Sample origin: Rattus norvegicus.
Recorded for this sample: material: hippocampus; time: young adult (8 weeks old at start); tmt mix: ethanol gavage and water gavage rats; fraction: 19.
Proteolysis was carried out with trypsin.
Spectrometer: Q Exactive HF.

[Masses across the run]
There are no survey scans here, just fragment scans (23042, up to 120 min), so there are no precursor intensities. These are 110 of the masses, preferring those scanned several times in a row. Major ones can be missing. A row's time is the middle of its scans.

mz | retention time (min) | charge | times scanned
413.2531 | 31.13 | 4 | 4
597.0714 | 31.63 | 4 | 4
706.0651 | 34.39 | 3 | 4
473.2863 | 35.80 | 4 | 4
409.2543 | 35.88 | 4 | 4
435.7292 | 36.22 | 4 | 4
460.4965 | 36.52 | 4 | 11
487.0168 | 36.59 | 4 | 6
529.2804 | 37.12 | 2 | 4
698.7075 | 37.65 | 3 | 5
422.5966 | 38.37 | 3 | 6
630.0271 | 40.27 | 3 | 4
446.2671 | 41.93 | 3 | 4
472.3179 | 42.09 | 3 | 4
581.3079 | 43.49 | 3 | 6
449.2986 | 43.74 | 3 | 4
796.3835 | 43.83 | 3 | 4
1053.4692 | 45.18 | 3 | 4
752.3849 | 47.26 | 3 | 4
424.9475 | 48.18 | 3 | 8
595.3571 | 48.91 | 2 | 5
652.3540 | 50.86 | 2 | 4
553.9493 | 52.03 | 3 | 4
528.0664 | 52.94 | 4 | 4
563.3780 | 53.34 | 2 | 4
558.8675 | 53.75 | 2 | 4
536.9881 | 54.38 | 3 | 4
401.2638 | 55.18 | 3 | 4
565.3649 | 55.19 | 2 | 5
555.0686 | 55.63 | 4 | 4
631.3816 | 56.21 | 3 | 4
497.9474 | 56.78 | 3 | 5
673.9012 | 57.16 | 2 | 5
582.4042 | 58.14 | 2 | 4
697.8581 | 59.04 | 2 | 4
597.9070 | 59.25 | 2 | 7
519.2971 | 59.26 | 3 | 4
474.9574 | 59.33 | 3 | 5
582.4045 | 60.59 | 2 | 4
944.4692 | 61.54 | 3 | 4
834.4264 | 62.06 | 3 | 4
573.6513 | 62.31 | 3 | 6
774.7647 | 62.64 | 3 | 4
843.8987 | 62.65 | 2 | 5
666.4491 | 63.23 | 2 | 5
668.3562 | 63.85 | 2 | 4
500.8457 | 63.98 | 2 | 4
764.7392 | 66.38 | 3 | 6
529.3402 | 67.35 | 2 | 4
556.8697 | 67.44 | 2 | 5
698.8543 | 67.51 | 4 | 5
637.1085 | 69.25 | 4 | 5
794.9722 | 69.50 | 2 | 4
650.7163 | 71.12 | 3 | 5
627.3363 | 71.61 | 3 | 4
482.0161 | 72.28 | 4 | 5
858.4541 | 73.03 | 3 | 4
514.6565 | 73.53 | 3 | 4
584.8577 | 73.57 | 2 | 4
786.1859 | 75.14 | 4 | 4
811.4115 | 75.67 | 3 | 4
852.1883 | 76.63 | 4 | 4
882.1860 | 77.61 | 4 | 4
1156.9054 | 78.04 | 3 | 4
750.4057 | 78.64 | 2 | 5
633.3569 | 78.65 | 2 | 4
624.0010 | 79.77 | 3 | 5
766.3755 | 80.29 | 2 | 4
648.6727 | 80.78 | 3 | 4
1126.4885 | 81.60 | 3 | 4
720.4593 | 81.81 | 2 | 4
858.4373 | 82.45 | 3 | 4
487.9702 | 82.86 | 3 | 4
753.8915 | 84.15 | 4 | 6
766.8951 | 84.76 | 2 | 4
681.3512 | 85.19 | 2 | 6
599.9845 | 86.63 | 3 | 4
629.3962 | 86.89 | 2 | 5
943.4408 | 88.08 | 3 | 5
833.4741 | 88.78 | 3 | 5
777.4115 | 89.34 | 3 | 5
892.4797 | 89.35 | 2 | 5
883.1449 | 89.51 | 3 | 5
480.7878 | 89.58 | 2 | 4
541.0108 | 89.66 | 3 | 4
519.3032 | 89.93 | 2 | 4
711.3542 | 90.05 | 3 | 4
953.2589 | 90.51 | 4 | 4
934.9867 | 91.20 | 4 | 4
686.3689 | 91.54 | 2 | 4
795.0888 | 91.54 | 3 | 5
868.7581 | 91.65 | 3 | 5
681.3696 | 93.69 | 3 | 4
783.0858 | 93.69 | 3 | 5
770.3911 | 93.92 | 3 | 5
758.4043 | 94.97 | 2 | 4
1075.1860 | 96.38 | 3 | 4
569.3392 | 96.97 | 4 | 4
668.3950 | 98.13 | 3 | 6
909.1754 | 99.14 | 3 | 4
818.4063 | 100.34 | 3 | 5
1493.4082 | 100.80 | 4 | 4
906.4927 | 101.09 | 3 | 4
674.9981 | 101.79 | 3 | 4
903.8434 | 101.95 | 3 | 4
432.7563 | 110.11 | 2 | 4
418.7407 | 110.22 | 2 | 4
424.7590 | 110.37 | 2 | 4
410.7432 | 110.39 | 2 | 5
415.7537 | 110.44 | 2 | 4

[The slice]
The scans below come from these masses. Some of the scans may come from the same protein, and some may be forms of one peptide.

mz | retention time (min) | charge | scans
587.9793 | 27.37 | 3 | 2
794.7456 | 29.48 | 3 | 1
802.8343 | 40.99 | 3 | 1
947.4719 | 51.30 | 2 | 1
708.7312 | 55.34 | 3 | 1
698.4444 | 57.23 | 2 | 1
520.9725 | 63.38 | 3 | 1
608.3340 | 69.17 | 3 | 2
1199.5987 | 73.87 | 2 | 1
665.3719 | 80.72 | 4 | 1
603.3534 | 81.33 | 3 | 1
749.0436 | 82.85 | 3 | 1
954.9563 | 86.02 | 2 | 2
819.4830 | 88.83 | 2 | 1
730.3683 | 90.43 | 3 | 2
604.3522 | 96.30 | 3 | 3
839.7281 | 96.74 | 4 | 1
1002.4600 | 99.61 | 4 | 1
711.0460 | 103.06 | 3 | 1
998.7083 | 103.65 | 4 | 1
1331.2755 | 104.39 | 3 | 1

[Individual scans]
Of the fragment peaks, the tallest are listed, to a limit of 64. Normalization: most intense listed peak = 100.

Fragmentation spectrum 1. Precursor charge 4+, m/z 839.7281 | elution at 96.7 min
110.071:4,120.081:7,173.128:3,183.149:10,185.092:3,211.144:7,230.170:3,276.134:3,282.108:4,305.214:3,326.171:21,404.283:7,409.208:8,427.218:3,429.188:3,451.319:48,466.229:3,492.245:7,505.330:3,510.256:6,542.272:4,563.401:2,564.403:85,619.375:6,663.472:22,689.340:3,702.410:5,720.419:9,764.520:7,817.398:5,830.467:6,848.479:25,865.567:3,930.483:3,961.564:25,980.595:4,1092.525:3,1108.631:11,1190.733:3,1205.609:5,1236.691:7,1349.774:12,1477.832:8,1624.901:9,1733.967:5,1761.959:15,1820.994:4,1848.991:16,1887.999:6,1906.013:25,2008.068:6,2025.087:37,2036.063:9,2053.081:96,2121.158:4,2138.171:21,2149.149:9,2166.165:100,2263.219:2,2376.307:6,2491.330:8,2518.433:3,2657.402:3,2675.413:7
Peptide call: (tmtpro)-VTNTQIFQLQFHSGFIPLDTTVLK(tmtpro)
Posterior probability: 99%
Identified fragments: 451.319 y1+, 564.403 y2+, 663.472 y3+, 764.520 y4+, 865.567 y5+, 980.595 y6+, 1190.733 y8+, 404.283 b1+, 505.330 b2+, 619.375 b3+, 720.419 b4+, 848.479 b5+, 961.564 b6+, 1108.631 b7+, 1236.691 b8+, 1349.774 b9+, 1477.832 b10+, 1624.901 b11+, 1761.959 b12+, 1848.991 b13+, 1906.013 b14+, 2053.081 b15+, 2166.165 b16+, 2263.219 b17+, 2376.307 b18+, 2491.330 b19+, 702.410 b4-H2O+, 830.467 b5-H2O+, 1887.999 b14-H2O+, 2036.063 b15-NH3+, 2149.149 b16-NH3+, 2675.413 b21-H2O+, 1733.967 a12+, 1820.994 a13+, 2025.087 a15+, 2138.171 a16+, 183.149 int. IP-CO, 211.144 int. IP, 276.134 int. FQ, 326.171 int. PLD, 427.218 int. PLDT, 429.188 int. FHSG, 110.071 imm(H), 120.081 imm(F), 305.214 intact tag

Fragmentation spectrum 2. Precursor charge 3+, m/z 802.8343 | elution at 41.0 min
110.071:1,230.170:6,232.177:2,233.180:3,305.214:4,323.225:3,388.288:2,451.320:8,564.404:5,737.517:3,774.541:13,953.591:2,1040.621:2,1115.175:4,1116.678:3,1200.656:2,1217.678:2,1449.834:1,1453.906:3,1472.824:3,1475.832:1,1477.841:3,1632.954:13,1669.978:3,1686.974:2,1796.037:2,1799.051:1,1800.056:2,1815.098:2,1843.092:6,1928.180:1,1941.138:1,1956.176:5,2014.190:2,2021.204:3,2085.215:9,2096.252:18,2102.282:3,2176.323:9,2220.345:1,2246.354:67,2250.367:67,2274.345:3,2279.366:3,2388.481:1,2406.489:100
Peptide call: (tmtpro)-K(tmtpro)SESC(cam)K(tmtpro)PILK(tmtpro)
Posterior probability: 99%
Identified fragments: 451.320 y1+, 564.404 y2+, 774.541 y4+, 1453.906 y7+, 1669.978 y9+, 737.517 b1+, 953.591 b3+, 1040.621 b4+, 1200.656 b5+, 1632.954 b6+, 1843.092 b8+, 1956.176 b9+, 1815.098 a8+, 1928.180 a9+, 2406.489 parent+, 305.214 intact tag

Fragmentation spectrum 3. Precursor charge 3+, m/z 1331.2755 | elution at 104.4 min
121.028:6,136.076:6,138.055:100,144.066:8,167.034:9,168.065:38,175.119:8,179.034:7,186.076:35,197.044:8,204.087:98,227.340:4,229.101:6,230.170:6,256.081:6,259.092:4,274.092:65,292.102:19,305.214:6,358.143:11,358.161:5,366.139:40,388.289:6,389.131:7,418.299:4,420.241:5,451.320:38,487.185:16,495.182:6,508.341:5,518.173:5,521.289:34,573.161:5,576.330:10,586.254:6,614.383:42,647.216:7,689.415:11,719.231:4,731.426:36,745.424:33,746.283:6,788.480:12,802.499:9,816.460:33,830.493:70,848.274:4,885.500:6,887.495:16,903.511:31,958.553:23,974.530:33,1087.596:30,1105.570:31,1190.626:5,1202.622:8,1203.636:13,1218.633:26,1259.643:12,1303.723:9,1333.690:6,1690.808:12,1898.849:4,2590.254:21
Peptide call: (tmtpro)-TDPLVQEN(deam)GC(cam)EEYGIMC(cam)PMEEVMSAAMYK(tmtpro)
Posterior probability: 98%
Identified fragments: 451.320 y1+, 614.383 y2+, 745.424 y3+, 816.460 y4+, 887.495 y5+, 974.530 y6+, 1105.570 y7+, 1333.690 y9+, 1690.808 y12+, 521.289 b2+, 731.426 b4+, 830.493 b5+, 958.553 b6+, 1087.596 b7+, 1202.622 b8+, 1259.643 b9+, 802.499 a5+, 358.143 int. PME, 358.161 int. EEV, 389.131 int. MC(cam)P, 487.185 int. PMEE, 518.173 int. C(cam)PME, 586.254 int. PMEEV, 136.076 imm(Y), 305.214 intact tag

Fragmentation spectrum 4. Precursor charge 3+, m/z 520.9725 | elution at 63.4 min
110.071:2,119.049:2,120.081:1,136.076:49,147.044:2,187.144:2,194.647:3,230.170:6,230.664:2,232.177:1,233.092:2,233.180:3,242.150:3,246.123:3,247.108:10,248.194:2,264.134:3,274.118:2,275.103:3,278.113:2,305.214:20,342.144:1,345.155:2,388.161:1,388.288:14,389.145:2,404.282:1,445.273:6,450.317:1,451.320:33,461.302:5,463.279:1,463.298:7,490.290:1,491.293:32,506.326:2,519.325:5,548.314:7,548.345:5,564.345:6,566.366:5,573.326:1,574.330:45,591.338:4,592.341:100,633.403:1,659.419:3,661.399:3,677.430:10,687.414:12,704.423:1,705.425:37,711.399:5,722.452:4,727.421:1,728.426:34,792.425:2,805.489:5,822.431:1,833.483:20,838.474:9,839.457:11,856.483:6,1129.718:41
Peptide call: (tmtpro)-WTIQYNK(tmtpro)
Posterior probability: 99%
Identified fragments: 451.320 y1+, 728.426 y3+, 856.483 y4+, 491.293 b1+, 592.341 b2+, 705.425 b3+, 833.483 b4+, 711.399 y3-NH3+, 838.474 y4-H2O+, 839.457 y4-NH3+, 574.330 b2-H2O+, 687.414 b3-H2O+, 463.298 a1+, 564.345 a2+, 677.430 a3+, 805.489 a4+, 242.150 int. IQ, 278.113 int. YN, 136.076 imm(Y), 305.214 intact tag

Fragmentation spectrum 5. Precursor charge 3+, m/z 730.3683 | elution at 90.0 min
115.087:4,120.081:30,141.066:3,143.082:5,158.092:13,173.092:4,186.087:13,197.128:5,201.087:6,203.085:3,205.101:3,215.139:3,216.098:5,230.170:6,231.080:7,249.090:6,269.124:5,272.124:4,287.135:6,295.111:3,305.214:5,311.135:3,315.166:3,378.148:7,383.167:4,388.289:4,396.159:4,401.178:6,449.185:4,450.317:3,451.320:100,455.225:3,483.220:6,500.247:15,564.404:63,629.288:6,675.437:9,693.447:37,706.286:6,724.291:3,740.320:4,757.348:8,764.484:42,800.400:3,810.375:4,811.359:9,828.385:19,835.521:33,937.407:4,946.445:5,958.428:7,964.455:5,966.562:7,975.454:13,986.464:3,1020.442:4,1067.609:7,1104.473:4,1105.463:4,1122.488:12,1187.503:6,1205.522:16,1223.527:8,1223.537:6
Peptide call: NATNVEQAFM(ox)TMAAEIK(tmtpro)
Posterior probability: 99%
Identified fragments: 451.320 y1+, 564.404 y2+, 693.447 y3+, 764.484 y4+, 835.521 y5+, 966.562 y6+, 1067.609 y7+, 186.087 b2+, 287.135 b3+, 401.178 b4+, 500.247 b5+, 629.288 b6+, 757.348 b7+, 828.385 b8+, 975.454 b9+, 1122.488 b10+, 1223.537 b11+, 675.437 y3-H2O+, 269.124 b3-H2O+, 383.167 b4-H2O+, 483.220 b5-NH3+, 740.320 b7-NH3+, 810.375 b8-H2O+, 811.359 b8-NH3+, 958.428 b9-NH3+, 1104.473 b10-H2O+, 1105.463 b10-NH3+, 1205.522 b11-H2O+, 158.092 a2+, 115.087 int. AA-CO, 143.082 int. AA, 173.092 int. AT, 201.087 int. AE, 203.085 int. MA, 216.098 int. TN, 231.080 int. M(ox)T-H2O, 249.090 int. M(ox)T, 272.124 int. AAE, 295.111 int. FM(ox), 315.166 int. TNV, 378.148 int. FM(ox)T-H2O, 396.159 int. FM(ox)T, 120.081 imm(F), 305.214 intact tag

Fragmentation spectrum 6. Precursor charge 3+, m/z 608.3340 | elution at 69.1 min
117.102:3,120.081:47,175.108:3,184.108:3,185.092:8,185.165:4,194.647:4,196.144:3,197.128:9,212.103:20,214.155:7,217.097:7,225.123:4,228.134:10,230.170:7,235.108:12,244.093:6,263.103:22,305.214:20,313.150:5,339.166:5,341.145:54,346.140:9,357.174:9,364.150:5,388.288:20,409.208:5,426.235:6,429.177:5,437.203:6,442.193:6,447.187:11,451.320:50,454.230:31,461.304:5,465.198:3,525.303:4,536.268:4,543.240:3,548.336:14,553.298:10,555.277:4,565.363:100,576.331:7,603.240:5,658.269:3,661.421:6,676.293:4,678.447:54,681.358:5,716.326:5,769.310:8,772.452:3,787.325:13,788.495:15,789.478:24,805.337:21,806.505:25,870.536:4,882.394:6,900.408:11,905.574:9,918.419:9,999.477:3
Peptide call: FDTTPNELVQLNK(tmtpro)
Posterior probability: 99%
Identified fragments: 451.320 y1+, 565.363 y2+, 678.447 y3+, 806.505 y4+, 905.574 y5+, 263.103 b2+, 364.150 b3+, 465.198 b4+, 676.293 b6+, 805.337 b7+, 918.419 b8+, 548.336 y2-NH3+, 661.421 y3-NH3+, 788.495 y4-H2O+, 789.478 y4-NH3+, 346.140 b3-H2O+, 447.187 b4-H2O+, 787.325 b7-H2O+, 900.408 b8-H2O+, 999.477 b9-H2O+, 235.108 a2+, 437.203 a4+, 184.108 int. PN-CO, 212.103 int. PN, 228.134 int. VQ, 244.093 int. NE, 313.150 int. TPN, 339.166 int. NEL-H2O, 341.145 int. PNE, 357.174 int. NEL, 442.193 int. TPNE, 454.230 int. PNEL, 553.298 int. PNELV, 681.358 int. PNELVQ, 120.081 imm(F), 305.214 intact tag

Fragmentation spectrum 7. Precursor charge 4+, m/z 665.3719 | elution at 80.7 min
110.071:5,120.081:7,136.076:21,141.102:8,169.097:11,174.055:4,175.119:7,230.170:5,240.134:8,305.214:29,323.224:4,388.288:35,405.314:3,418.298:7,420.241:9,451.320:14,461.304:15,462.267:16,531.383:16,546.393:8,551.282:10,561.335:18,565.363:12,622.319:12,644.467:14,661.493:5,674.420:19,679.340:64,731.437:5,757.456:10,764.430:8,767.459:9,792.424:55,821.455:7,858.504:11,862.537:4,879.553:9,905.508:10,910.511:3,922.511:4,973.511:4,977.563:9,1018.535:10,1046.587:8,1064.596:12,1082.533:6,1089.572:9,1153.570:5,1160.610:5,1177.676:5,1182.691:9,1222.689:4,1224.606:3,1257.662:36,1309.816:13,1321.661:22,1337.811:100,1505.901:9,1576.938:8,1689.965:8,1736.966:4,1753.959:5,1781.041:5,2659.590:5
Peptide call: (tmtpro)-DMAGLLK(tmtpro)PAAC(cam)TM(ox)LVSSLR
Posterior probability: 99%
Identified fragments: 175.119 y1+, 462.267 y4+, 561.335 y5+, 674.420 y6+, 821.455 y7+, 922.511 y8+, 1082.533 y9+, 1153.570 y10+, 1224.606 y11+, 1321.661 y12+, 1753.959 y13+, 420.241 b1+, 551.282 b2+, 622.319 b3+, 679.340 b4+, 792.424 b5+, 905.508 b6+, 1337.811 b7+, 1505.901 b9+, 1576.938 b10+, 1736.966 b11+, 757.456 y7-CH4SO+, 858.504 y8-CH4SO+, 1018.535 y9-CH4SO+, 1089.572 y10-CH4SO+, 1160.610 y11-CH4SO+, 1257.662 y12-CH4SO+, 1689.965 y13-CH4SO+, 910.511 b12-H2O++, 764.430 a5+, 1309.816 a7+, 141.102 int. PA-CO, 169.097 int. PA, 240.134 int. PAA, 546.393 int. LK(tmtpro), 305.214 intact tag

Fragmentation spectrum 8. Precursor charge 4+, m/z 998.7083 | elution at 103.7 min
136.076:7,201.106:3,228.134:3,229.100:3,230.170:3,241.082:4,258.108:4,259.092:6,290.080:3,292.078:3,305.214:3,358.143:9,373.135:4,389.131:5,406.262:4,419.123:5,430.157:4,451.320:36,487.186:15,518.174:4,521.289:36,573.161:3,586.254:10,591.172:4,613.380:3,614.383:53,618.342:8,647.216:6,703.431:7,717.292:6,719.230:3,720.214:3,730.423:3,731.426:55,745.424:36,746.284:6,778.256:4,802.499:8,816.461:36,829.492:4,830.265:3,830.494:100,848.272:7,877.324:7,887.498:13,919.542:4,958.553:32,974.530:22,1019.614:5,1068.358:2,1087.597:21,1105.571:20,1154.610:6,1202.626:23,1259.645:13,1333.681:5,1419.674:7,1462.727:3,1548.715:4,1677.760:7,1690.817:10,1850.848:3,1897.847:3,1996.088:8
Same neutral mass as scan 3, at another charge. Shared peaks include that scan's y2+, y3+, y4+, y5+, y6+, y7+, y9+ and y12+.
Peptide call: (tmtpro)-TDPLVQEN(deam)GC(cam)EEYGIMC(cam)PMEEVMSAAMYK(tmtpro)
Posterior probability: 99%
Identified fragments: 451.320 y1+, 614.383 y2+, 745.424 y3+, 816.461 y4+, 887.498 y5+, 974.530 y6+, 1105.571 y7+, 1333.681 y9+, 1462.727 y10+, 1690.817 y12+, 1850.848 y13+, 406.262 b1+, 521.289 b2+, 618.342 b3+, 731.426 b4+, 830.494 b5+, 958.553 b6+, 1087.597 b7+, 1202.626 b8+, 1259.645 b9+, 1419.674 b10+, 1548.715 b11+, 1677.760 b12+, 1897.847 b14+, 703.431 a4+, 802.499 a5+, 201.106 int. PM-CO, 228.134 int. VQ, 229.100 int. PM, 241.082 int. EE-H2O, 258.108 int. QE, 259.092 int. EE, 290.080 int. C(cam)E, 292.078 int. MC(cam), 358.143 int. PME, 373.135 int. QEN(deam), 389.131 int. MC(cam)P, 419.123 int. C(cam)EE, 430.157 int. QEN(deam)G, 487.186 int. PMEE, 518.174 int. C(cam)PME, 586.254 int. PMEEV, 717.292 int. PMEEVM, 136.076 imm(Y), 305.214 intact tag

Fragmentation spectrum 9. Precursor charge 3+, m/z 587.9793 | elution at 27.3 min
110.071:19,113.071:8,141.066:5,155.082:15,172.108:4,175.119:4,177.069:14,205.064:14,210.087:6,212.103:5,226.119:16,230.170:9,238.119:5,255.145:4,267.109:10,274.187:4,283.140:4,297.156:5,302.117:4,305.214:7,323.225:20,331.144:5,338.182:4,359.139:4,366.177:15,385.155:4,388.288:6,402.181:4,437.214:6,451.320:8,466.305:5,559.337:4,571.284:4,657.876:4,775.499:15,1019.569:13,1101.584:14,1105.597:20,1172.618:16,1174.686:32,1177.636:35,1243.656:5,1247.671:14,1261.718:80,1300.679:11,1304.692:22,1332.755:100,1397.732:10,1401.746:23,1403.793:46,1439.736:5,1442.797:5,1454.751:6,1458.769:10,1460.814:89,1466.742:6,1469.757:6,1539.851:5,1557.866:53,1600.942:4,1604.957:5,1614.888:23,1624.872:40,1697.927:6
Peptide call: M(ox)GPGAASGGERPNLK(tmtpro)
Posterior probability: 85%
Runners-up: MGP(ox)GAASGGERPNLK(tmtpro) (confidence 10%)
Identified fragments for the first candidate: 451.320 y1+, 775.499 y4+, 466.305 y5++, 559.337 y7++, 1174.686 y8+, 1261.718 y9+, 1332.755 y10+, 1403.793 y11+, 1460.814 y12+, 1557.866 y13+, 1614.888 y14+, 205.064 b2+, 302.117 b3+, 359.139 b4+, 657.876 y10-H2O++, 1442.797 y12-H2O+, 1539.851 y13-H2O+, 141.066 b2-CH4SO+, 238.119 b3-CH4SO+, 366.177 b5-CH4SO+, 437.214 b6-CH4SO+, 177.069 a2+, 331.144 a4+, 155.082 int. GP, 212.103 int. PN, 226.119 int. PGA, 283.140 int. GPGA, 297.156 int. PGAA, 305.214 intact tag

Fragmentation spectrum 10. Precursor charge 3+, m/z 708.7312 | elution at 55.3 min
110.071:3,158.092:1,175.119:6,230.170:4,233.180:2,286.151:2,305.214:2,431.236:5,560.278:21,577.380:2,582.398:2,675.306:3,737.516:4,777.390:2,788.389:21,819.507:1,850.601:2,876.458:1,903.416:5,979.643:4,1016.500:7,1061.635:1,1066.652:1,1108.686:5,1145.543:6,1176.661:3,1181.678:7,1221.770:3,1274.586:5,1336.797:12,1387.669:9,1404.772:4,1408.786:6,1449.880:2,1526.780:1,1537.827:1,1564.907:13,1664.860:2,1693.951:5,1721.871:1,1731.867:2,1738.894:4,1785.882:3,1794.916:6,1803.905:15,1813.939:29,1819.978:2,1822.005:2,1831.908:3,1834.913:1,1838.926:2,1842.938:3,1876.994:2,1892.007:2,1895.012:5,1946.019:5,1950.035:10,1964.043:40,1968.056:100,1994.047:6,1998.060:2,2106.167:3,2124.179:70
Peptide call: (tmtpro)-K(tmtpro)LEELDLDEQQR
Posterior probability: 99%
Identified fragments: 175.119 y1+, 431.236 y3+, 560.278 y4+, 675.306 y5+, 788.389 y6+, 903.416 y7+, 1016.500 y8+, 1145.543 y9+, 1274.586 y10+, 1387.669 y11+, 737.516 b1+, 850.601 b2+, 979.643 b3+, 1108.686 b4+, 1221.770 b5+, 1336.797 b6+, 1449.880 b7+, 1564.907 b8+, 1693.951 b9+, 1822.005 b10+, 158.092 y1-NH3+, 286.151 y2-NH3+, 2124.179 parent+, 305.214 intact tag

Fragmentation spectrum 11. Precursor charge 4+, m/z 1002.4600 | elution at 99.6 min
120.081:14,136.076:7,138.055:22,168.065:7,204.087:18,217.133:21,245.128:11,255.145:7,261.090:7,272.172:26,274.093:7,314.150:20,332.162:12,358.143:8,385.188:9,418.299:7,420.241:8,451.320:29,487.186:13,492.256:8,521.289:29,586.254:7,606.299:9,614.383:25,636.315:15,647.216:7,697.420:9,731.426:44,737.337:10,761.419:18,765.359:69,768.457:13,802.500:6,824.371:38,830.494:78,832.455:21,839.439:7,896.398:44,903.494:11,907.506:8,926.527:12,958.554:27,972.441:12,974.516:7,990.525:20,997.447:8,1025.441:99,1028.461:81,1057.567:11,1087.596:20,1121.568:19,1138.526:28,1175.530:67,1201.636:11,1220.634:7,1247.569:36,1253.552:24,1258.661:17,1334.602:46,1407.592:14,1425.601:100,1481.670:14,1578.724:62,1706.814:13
Compared with scan 3, this peptide measures about 15.01 Da heavier. The peaks in common include that scan's b2+, b4+, b5+, b6+, b7+, y1+ and y2+.
Peptide call: (tmtpro)-TDPLVQENGC(cam)EEYGIMC(cam)PMEEVMSAAM(ox)YK(tmtpro)
Posterior probability: 99%
Identified fragments: 451.320 y1+, 614.383 y2+, 761.419 y3+, 832.455 y4+, 903.494 y5+, 990.525 y6+, 1121.568 y7+, 1220.634 y8+, 1706.814 y12+, 521.289 b2+, 731.426 b4+, 830.494 b5+, 958.554 b6+, 1087.596 b7+, 1201.636 b8+, 1258.661 b9+, 697.420 y3-CH4SO+, 768.457 y4-CH4SO+, 926.527 y6-CH4SO+, 1057.567 y7-CH4SO+, 802.500 a5+, 358.143 int. PME, 487.186 int. PMEE, 586.254 int. PMEEV, 136.076 imm(Y)
Probably mixed in: (tmtpro)-DSEEMEIDGDPFSAFGFSMNGYPR (3+, m/z 1001.44): 272.172 y2+, 492.256 y4+, 606.299 y5+, 636.315 b3+, 737.337 y6+, 765.359 b4+, 824.371 y7+, 896.398 b5+, 1025.441 b6+, 1028.461 y9+, 1138.526 b7+, 1175.530 y10+, 1253.552 b8+, 1425.601 b10+

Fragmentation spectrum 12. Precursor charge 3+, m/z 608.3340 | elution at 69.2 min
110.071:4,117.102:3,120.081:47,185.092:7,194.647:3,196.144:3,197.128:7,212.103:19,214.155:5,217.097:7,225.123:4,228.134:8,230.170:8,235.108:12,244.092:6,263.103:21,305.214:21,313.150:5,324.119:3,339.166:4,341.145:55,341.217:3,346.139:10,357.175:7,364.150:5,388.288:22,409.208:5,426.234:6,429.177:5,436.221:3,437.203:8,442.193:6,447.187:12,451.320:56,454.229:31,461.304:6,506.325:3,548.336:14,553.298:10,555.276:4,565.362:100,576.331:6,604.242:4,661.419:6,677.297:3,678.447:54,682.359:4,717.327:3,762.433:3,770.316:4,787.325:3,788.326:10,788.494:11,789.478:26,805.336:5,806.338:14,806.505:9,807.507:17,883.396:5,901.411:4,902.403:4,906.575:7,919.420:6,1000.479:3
The same precursor as scan 6 and at about the same time. Shared peaks include scan 6's b2+, b3+, b7+, y1+, y2+, y3+ and y4+.
Peptide call: FDTTPNELVQLNK(tmtpro)
Posterior probability: 99%
Identified fragments: 451.320 y1+, 565.362 y2+, 678.447 y3+, 806.505 y4+, 263.103 b2+, 364.150 b3+, 805.336 b7+, 548.336 y2-NH3+, 661.419 y3-NH3+, 788.494 y4-H2O+, 789.478 y4-NH3+, 346.139 b3-H2O+, 447.187 b4-H2O+, 787.325 b7-H2O+, 235.108 a2+, 212.103 int. PN, 228.134 int. VQ, 244.092 int. NE, 313.150 int. TPN, 339.166 int. NEL-H2O, 341.145 int. PNE, 341.217 int. LVQ, 357.175 int. NEL, 442.193 int. TPNE, 454.229 int. PNEL, 553.298 int. PNELV, 120.081 imm(F), 305.214 intact tag

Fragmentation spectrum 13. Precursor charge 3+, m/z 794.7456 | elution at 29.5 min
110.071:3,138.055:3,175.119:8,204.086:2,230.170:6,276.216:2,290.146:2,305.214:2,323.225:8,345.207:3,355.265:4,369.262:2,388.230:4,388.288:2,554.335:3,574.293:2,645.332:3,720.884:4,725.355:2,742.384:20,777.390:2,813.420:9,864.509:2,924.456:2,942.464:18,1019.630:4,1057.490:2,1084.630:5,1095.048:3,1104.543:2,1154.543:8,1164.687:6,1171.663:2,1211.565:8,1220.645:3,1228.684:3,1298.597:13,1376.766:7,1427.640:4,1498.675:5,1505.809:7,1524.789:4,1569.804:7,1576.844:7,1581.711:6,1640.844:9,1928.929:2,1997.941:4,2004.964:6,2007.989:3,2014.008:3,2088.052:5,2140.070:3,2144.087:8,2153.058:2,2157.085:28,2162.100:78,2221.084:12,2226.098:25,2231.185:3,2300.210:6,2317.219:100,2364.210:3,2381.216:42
Peptide call: (tmtpro)-K(tmtpro)M(ox)AESGPDEAPAGEAAAR
Posterior probability: 99%
Identified fragments: 175.119 y1+, 388.230 y4+, 574.293 y6+, 645.332 y7+, 742.384 y8+, 813.420 y9+, 942.464 y10+, 1057.490 y11+, 1154.543 y12+, 1211.565 y13+, 1298.597 y14+, 1427.640 y15+, 1498.675 y16+, 369.262 b1++, 1084.630 b4+, 1171.663 b5+, 1228.684 b6+, 720.884 b8++, 1569.804 b9+, 1640.844 b10+, 725.355 y8-NH3+, 924.456 y10-H2O+, 1581.711 y17-CH4SO+, 1164.687 b6-CH4SO+, 1376.766 b8-CH4SO+, 1505.809 b9-CH4SO+, 1576.844 b10-CH4SO+, 305.214 intact tag

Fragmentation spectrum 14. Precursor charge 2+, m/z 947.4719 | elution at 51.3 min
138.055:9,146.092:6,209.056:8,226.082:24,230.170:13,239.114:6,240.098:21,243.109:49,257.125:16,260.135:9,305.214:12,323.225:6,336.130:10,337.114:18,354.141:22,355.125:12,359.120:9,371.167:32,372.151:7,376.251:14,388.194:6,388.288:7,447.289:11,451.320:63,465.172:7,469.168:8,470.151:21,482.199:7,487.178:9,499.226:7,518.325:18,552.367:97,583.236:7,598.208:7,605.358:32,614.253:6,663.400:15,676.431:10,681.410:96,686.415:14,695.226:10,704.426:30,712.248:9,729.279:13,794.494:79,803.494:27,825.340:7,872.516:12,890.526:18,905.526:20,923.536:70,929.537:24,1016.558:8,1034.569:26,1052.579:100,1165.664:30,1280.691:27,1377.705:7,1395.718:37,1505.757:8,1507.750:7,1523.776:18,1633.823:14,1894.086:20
Peptide call: NQQQDDIEELETK(tmtpro)
Posterior probability: 99%
Identified fragments: 451.320 y1+, 552.367 y2+, 681.410 y3+, 794.494 y4+, 923.536 y5+, 1052.579 y6+, 1165.664 y7+, 1280.691 y8+, 1395.718 y9+, 1523.776 y10+, 243.109 b2+, 371.167 b3+, 499.226 b4+, 614.253 b5+, 729.279 b6+, 663.400 y3-H2O+, 905.526 y5-H2O+, 1034.569 y6-H2O+, 1377.705 y9-H2O+, 1505.757 y10-H2O+, 1633.823 y11-H2O+, 226.082 b2-NH3+, 354.141 b3-NH3+, 482.199 b4-NH3+, 712.248 b6-NH3+, 825.340 b7-NH3+, 257.125 int. QQ, 359.120 int. QDD, 372.151 int. QQD, 487.178 int. QQDD, 305.214 intact tag

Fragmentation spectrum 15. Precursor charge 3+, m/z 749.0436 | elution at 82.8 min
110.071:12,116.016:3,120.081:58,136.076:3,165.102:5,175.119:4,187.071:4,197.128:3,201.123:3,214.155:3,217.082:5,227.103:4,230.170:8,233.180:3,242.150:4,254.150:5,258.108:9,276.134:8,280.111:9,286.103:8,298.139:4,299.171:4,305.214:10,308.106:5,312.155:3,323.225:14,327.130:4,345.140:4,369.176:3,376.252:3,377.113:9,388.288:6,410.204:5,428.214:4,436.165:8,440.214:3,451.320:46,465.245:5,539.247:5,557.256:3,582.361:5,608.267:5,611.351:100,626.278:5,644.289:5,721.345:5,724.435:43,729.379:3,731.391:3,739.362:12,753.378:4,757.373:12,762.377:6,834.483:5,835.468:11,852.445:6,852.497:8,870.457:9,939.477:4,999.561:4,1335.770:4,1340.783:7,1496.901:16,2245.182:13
Peptide call: EGIQESLISEC(cam)FQIC(cam)K(tmtpro)
Posterior probability: 99%
Identified fragments: 451.320 y1+, 611.351 y2+, 724.435 y3+, 852.497 y4+, 999.561 y5+, 187.071 b2+, 428.214 b4+, 557.256 b5+, 644.289 b6+, 757.373 b7+, 870.457 b8+, 834.483 y4-H2O+, 835.468 y4-NH3+, 410.204 b4-H2O+, 539.247 b5-H2O+, 626.278 b6-H2O+, 739.362 b7-H2O+, 852.445 b8-H2O+, 939.477 b9-H2O+, 729.379 a7+, 201.123 int. SL, 214.155 int. IQ-CO, 217.082 int. ES, 242.150 int. IQ, 258.108 int. QE, 276.134 int. FQ, 280.111 int. C(cam)F-CO, 299.171 int. GIQ, 308.106 int. C(cam)F, 327.130 int. QES-H2O, 345.140 int. QES, 377.113 int. SEC(cam), 436.165 int. C(cam)FQ, 120.081 imm(F), 305.214 intact tag

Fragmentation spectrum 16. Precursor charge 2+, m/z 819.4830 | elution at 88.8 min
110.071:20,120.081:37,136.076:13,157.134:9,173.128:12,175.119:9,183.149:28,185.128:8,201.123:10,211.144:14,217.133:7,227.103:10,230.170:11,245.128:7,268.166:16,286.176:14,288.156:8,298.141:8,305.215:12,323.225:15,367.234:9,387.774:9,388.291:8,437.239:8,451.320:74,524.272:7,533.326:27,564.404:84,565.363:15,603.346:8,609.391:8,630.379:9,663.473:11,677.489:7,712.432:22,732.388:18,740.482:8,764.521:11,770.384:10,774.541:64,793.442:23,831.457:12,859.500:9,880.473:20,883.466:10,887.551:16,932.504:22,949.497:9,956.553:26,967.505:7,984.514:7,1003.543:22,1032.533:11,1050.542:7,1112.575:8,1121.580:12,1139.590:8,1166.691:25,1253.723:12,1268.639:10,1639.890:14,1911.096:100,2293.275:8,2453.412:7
Peptide call: AITVSPIPFFNK(tmtpro)
Posterior probability: 99%
Identified fragments: 451.320 y1+, 565.363 y2+, 712.432 y3+, 859.500 y4+, 956.553 y5+, 1166.691 y7+, 1253.723 y8+, 185.128 b2+, 286.176 b3+, 268.166 b3-H2O+, 367.234 b4-H2O+, 157.134 a2+, 288.156 int. TVS, 120.081 imm(F), 305.215 intact tag

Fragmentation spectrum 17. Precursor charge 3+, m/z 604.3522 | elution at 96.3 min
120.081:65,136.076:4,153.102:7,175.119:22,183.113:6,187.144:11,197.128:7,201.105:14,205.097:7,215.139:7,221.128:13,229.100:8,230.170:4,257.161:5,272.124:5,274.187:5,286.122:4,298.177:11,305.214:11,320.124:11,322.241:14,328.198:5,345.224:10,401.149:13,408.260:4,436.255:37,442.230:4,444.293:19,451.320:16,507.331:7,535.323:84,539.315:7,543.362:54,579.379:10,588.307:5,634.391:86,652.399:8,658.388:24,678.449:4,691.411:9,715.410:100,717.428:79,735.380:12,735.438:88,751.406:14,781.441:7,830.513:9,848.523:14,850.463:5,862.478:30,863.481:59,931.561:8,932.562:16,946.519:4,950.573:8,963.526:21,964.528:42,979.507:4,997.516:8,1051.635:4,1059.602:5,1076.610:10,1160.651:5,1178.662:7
Peptide call: (tmtpro)-MVVTLTFGDVVAVR
Posterior probability: 99%
Identified fragments: 175.119 y1+, 274.187 y2+, 345.224 y3+, 444.293 y4+, 543.362 y5+, 658.388 y6+, 715.410 y7+, 862.478 y8+, 963.526 y9+, 1076.610 y10+, 436.255 b1+, 535.323 b2+, 634.391 b3+, 735.438 b4+, 848.523 b5+, 257.161 y2-NH3+, 328.198 y3-NH3+, 717.428 b4-H2O+, 830.513 b5-H2O+, 931.561 b6-H2O+, 408.260 a1+, 507.331 a2+, 187.144 int. TL-CO, 197.128 int. TL-H2O, 205.097 int. FG, 215.139 int. TL, 272.124 int. GDV, 320.124 int. FGD, 120.081 imm(F), 305.214 intact tag

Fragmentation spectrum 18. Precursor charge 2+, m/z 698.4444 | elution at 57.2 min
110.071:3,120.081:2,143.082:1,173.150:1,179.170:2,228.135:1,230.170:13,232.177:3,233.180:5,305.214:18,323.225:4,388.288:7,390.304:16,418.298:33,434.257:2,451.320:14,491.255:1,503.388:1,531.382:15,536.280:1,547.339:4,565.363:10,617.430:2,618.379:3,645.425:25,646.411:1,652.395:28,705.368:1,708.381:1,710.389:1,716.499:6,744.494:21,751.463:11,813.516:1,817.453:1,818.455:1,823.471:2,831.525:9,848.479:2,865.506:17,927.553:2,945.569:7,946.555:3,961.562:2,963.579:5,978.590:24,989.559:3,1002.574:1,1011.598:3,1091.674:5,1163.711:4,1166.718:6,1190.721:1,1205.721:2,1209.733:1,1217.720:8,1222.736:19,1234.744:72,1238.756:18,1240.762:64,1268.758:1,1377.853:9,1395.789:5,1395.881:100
Peptide call: (tmtpro)-ILNVSNK(tmtpro)
Posterior probability: 99%
Identified fragments: 451.320 y1+, 565.363 y2+, 652.395 y3+, 751.463 y4+, 865.506 y5+, 978.590 y6+, 418.298 b1+, 531.382 b2+, 645.425 b3+, 744.494 b4+, 831.525 b5+, 945.569 b6+, 848.479 y5-NH3+, 961.562 y6-NH3+, 813.516 b5-H2O+, 927.553 b6-H2O+, 390.304 a1+, 503.388 a2+, 617.430 a3+, 716.499 a4+, 1395.881 parent+, 305.214 intact tag

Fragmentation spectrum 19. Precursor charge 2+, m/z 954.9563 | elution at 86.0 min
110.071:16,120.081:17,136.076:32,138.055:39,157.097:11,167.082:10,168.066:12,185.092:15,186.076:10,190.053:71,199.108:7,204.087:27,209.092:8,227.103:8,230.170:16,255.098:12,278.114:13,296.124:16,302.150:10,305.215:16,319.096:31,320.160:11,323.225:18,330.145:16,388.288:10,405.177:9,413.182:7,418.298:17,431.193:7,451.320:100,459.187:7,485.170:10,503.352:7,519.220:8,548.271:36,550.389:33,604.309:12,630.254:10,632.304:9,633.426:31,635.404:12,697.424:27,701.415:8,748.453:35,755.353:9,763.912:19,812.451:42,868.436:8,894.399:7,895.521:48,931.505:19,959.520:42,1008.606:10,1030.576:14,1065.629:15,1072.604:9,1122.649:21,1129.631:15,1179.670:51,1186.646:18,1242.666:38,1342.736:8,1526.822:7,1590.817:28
Peptide call: (ac)-M(ox)EPSYGGGLFDM(ox)VK(tmtpro)
Posterior probability: 99%
Identified fragments: 451.320 y1+, 550.389 y2+, 697.424 y3+, 812.451 y4+, 959.520 y5+, 1072.604 y6+, 1129.631 y7+, 1186.646 y8+, 1590.817 y12+, 190.053 b1+, 319.096 b2+, 633.426 y3-CH4SO+, 748.453 y4-CH4SO+, 895.521 y5-CH4SO+, 1008.606 y6-CH4SO+, 1065.629 y7-CH4SO+, 1122.649 y8-CH4SO+, 1179.670 y9-CH4SO+, 1342.736 y10-CH4SO+, 1526.822 y12-CH4SO+, 255.098 b2-CH4SO+, 485.170 b4-H2O+, 278.114 int. YGG, 405.177 int. PSYG, 519.220 int. PSYGGG, 120.081 imm(F), 136.076 imm(Y), 305.215 intact tag

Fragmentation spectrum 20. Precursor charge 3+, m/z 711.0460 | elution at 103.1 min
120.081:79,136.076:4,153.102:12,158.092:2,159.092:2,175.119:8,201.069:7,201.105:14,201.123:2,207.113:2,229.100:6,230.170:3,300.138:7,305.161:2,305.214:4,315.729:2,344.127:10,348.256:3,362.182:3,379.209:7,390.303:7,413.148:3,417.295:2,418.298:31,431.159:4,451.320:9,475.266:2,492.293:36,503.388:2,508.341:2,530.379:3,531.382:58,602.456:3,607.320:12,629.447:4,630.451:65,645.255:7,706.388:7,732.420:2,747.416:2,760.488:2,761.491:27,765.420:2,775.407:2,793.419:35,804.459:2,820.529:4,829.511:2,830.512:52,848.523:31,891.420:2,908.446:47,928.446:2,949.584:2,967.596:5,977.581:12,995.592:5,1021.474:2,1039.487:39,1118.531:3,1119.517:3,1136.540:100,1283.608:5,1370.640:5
Peptide call: (tmtpro)-IIVMSFPMDSVDIGFR
Posterior probability: 99%
Identified fragments: 175.119 y1+, 379.209 y3+, 492.293 y4+, 607.320 y5+, 706.388 y6+, 793.419 y7+, 908.446 y8+, 1039.487 y9+, 1136.540 y10+, 1283.608 y11+, 1370.640 y12+, 418.298 b1+, 531.382 b2+, 630.451 b3+, 761.491 b4+, 848.523 b5+, 995.592 b6+, 158.092 y1-NH3+, 305.161 y2-NH3+, 362.182 y3-NH3+, 475.266 y4-NH3+, 775.407 y7-H2O+, 891.420 y8-NH3+, 1021.474 y9-H2O+, 1118.531 y10-H2O+, 1119.517 y10-NH3+, 830.512 b5-H2O+, 977.581 b6-H2O+, 390.303 a1+, 503.388 a2+, 602.456 a3+, 820.529 a5+, 967.596 a6+, 201.105 int. PM-CO, 229.100 int. PM, 344.127 int. PMD, 431.159 int. PMDS, 645.255 int. PMDSVD, 120.081 imm(F), 305.214 intact tag

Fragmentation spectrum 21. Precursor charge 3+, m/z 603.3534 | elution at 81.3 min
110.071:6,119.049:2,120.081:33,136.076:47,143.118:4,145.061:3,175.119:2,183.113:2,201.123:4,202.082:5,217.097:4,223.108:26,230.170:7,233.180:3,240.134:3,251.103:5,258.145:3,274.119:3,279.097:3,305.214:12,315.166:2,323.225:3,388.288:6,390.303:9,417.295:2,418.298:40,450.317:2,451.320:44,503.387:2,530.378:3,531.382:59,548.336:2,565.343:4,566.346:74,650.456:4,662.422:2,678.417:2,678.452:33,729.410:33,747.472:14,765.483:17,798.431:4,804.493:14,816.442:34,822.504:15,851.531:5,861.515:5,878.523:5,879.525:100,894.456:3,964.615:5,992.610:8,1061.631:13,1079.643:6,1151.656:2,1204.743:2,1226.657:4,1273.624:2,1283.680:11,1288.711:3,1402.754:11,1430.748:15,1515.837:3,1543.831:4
Peptide call: (tmtpro)-IIFSGGLSYDK(tmtpro)
Posterior probability: 99%
Identified fragments: 451.320 y1+, 566.346 y2+, 729.410 y3+, 816.442 y4+, 418.298 b1+, 531.382 b2+, 678.452 b3+, 765.483 b4+, 822.504 b5+, 879.525 b6+, 992.610 b7+, 1079.643 b8+, 548.336 y2-H2O+, 798.431 y4-H2O+, 747.472 b4-H2O+, 804.493 b5-H2O+, 861.515 b6-H2O+, 1061.631 b8-H2O+, 390.303 a1+, 503.387 a2+, 650.456 a3+, 851.531 a6+, 964.615 a7+, 145.061 int. SG, 183.113 int. LS-H2O, 201.123 int. LS, 202.082 int. SGG, 223.108 int. SY-CO, 240.134 int. GLS-H2O, 251.103 int. SY, 258.145 int. GLS, 279.097 int. YD, 315.166 int. SGGL, 120.081 imm(F), 136.076 imm(Y), 305.214 intact tag

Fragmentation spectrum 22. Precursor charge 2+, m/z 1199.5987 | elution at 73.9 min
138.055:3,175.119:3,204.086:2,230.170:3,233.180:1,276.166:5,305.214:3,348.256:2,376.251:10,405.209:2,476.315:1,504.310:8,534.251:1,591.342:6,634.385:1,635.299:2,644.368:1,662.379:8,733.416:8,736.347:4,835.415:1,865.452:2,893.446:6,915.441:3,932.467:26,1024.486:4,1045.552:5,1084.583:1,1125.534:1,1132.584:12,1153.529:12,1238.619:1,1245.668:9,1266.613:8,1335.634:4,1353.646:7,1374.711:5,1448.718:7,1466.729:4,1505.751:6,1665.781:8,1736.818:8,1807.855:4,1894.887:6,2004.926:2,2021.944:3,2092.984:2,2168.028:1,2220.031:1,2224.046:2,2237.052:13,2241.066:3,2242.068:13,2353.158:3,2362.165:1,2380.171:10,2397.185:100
Peptide call: (tmtpro)-AQSAAC(cam)MEISLPVTTEETR
Posterior probability: 99%
Identified fragments: 175.119 y1+, 276.166 y2+, 405.209 y3+, 534.251 y4+, 635.299 y5+, 736.347 y6+, 835.415 y7+, 932.467 y8+, 1045.552 y9+, 1132.584 y10+, 1245.668 y11+, 1374.711 y12+, 1505.751 y13+, 1665.781 y14+, 1736.818 y15+, 1807.855 y16+, 1894.887 y17+, 376.251 b1+, 504.310 b2+, 591.342 b3+, 662.379 b4+, 733.416 b5+, 893.446 b6+, 1024.486 b7+, 1153.529 b8+, 1266.613 b9+, 1353.646 b10+, 1466.729 b11+, 915.441 y8-NH3+, 2004.926 y18-H2O+, 644.368 b4-H2O+, 1335.634 b10-H2O+, 1448.718 b11-H2O+, 348.256 a1+, 476.315 a2+, 634.385 a4+, 865.452 a6+, 1125.534 a8+, 1238.619 a9+, 305.214 intact tag

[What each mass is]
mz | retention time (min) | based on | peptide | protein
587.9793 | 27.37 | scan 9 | M(ox)GPGAASGGERPNLK(tmtpro) (site uncertain) | Rab1b
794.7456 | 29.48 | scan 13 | (tmtpro)-K(tmtpro)M(ox)AESGPDEAPAGEAAAR | Oxr1
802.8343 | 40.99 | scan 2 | (tmtpro)-K(tmtpro)SESC(cam)K(tmtpro)PILK(tmtpro) | Stxbp5l
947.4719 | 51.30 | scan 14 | NQQQDDIEELETK(tmtpro) | Wnk1
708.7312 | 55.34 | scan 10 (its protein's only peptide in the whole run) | (tmtpro)-K(tmtpro)LEELDLDEQQR | Map2k2 (rests on one peptide)
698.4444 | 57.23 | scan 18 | (tmtpro)-ILNVSNK(tmtpro) | Wnk1
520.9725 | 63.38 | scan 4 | (tmtpro)-WTIQYNK(tmtpro) | Mthfd1
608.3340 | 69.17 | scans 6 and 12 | FDTTPNELVQLNK(tmtpro) | Oxr1
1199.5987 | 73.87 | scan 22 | (tmtpro)-AQSAAC(cam)MEISLPVTTEETR | Stxbp5l
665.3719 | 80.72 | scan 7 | (tmtpro)-DMAGLLK(tmtpro)PAAC(cam)TM(ox)LVSSLR | Pc
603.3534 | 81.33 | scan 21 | (tmtpro)-IIFSGGLSYDK(tmtpro) | Stxbp5l
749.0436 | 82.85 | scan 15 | EGIQESLISEC(cam)FQIC(cam)K(tmtpro) | Stxbp5l
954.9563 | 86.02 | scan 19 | (ac)-M(ox)EPSYGGGLFDM(ox)VK(tmtpro) | Dnajc6
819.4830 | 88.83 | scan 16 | AITVSPIPFFNK(tmtpro) | Dnajc6
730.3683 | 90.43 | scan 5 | NATNVEQAFM(ox)TMAAEIK(tmtpro) | Rab1b
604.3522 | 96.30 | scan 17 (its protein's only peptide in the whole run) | (tmtpro)-MVVTLTFGDVVAVR | Fabp7 (rests on one peptide)
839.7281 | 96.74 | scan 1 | (tmtpro)-VTNTQIFQLQFHSGFIPLDTTVLK(tmtpro) | Dnajc6
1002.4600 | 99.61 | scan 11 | (tmtpro)-TDPLVQENGC(cam)EEYGIMC(cam)PMEEVMSAAM(ox)YK(tmtpro) | Oxr1
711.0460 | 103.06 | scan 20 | (tmtpro)-IIVMSFPMDSVDIGFR | Dnajc6
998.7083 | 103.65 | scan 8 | (tmtpro)-TDPLVQEN(deam)GC(cam)EEYGIMC(cam)PMEEVMSAAMYK(tmtpro) | Oxr1
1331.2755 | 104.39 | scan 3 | (tmtpro)-TDPLVQEN(deam)GC(cam)EEYGIMC(cam)PMEEVMSAAMYK(tmtpro) | Oxr1

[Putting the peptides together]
- Scans 1, 16, 19 and 20: 4 peptides of Auxilin (Dnajc6, A0A8I6AMT9). These scans cover residues 69-82, 128-143, 290-301 and 370-393 of its 968 residues.
- Scans 2, 15, 21 and 22: 4 peptides of Syntaxin binding protein 5L (Stxbp5l, D3ZU84). These scans cover residues 47-62, 300-309, 322-332 and 790-808 of its 1185 residues.
- Scans 3, 6, 8, 11, 12 and 13: 3 peptides of Oxidation resistance protein 1 (Oxr1, Q4V8B0). These scans cover residues 108-120, 240-268 and 625-642 of its 839 residues.
- Scans 5 and 9: 2 peptides of Ras-related protein Rab-1B (Rab1b, P10536). These scans cover residues 154-170 and 173-187 of its 201 residues.
- Scans 14 and 18: 2 peptides of Serine/threonine-protein kinase WNK1 (Wnk1, Q9JIH7). These scans cover residues 198-210 and 868-874 of its 2126 residues.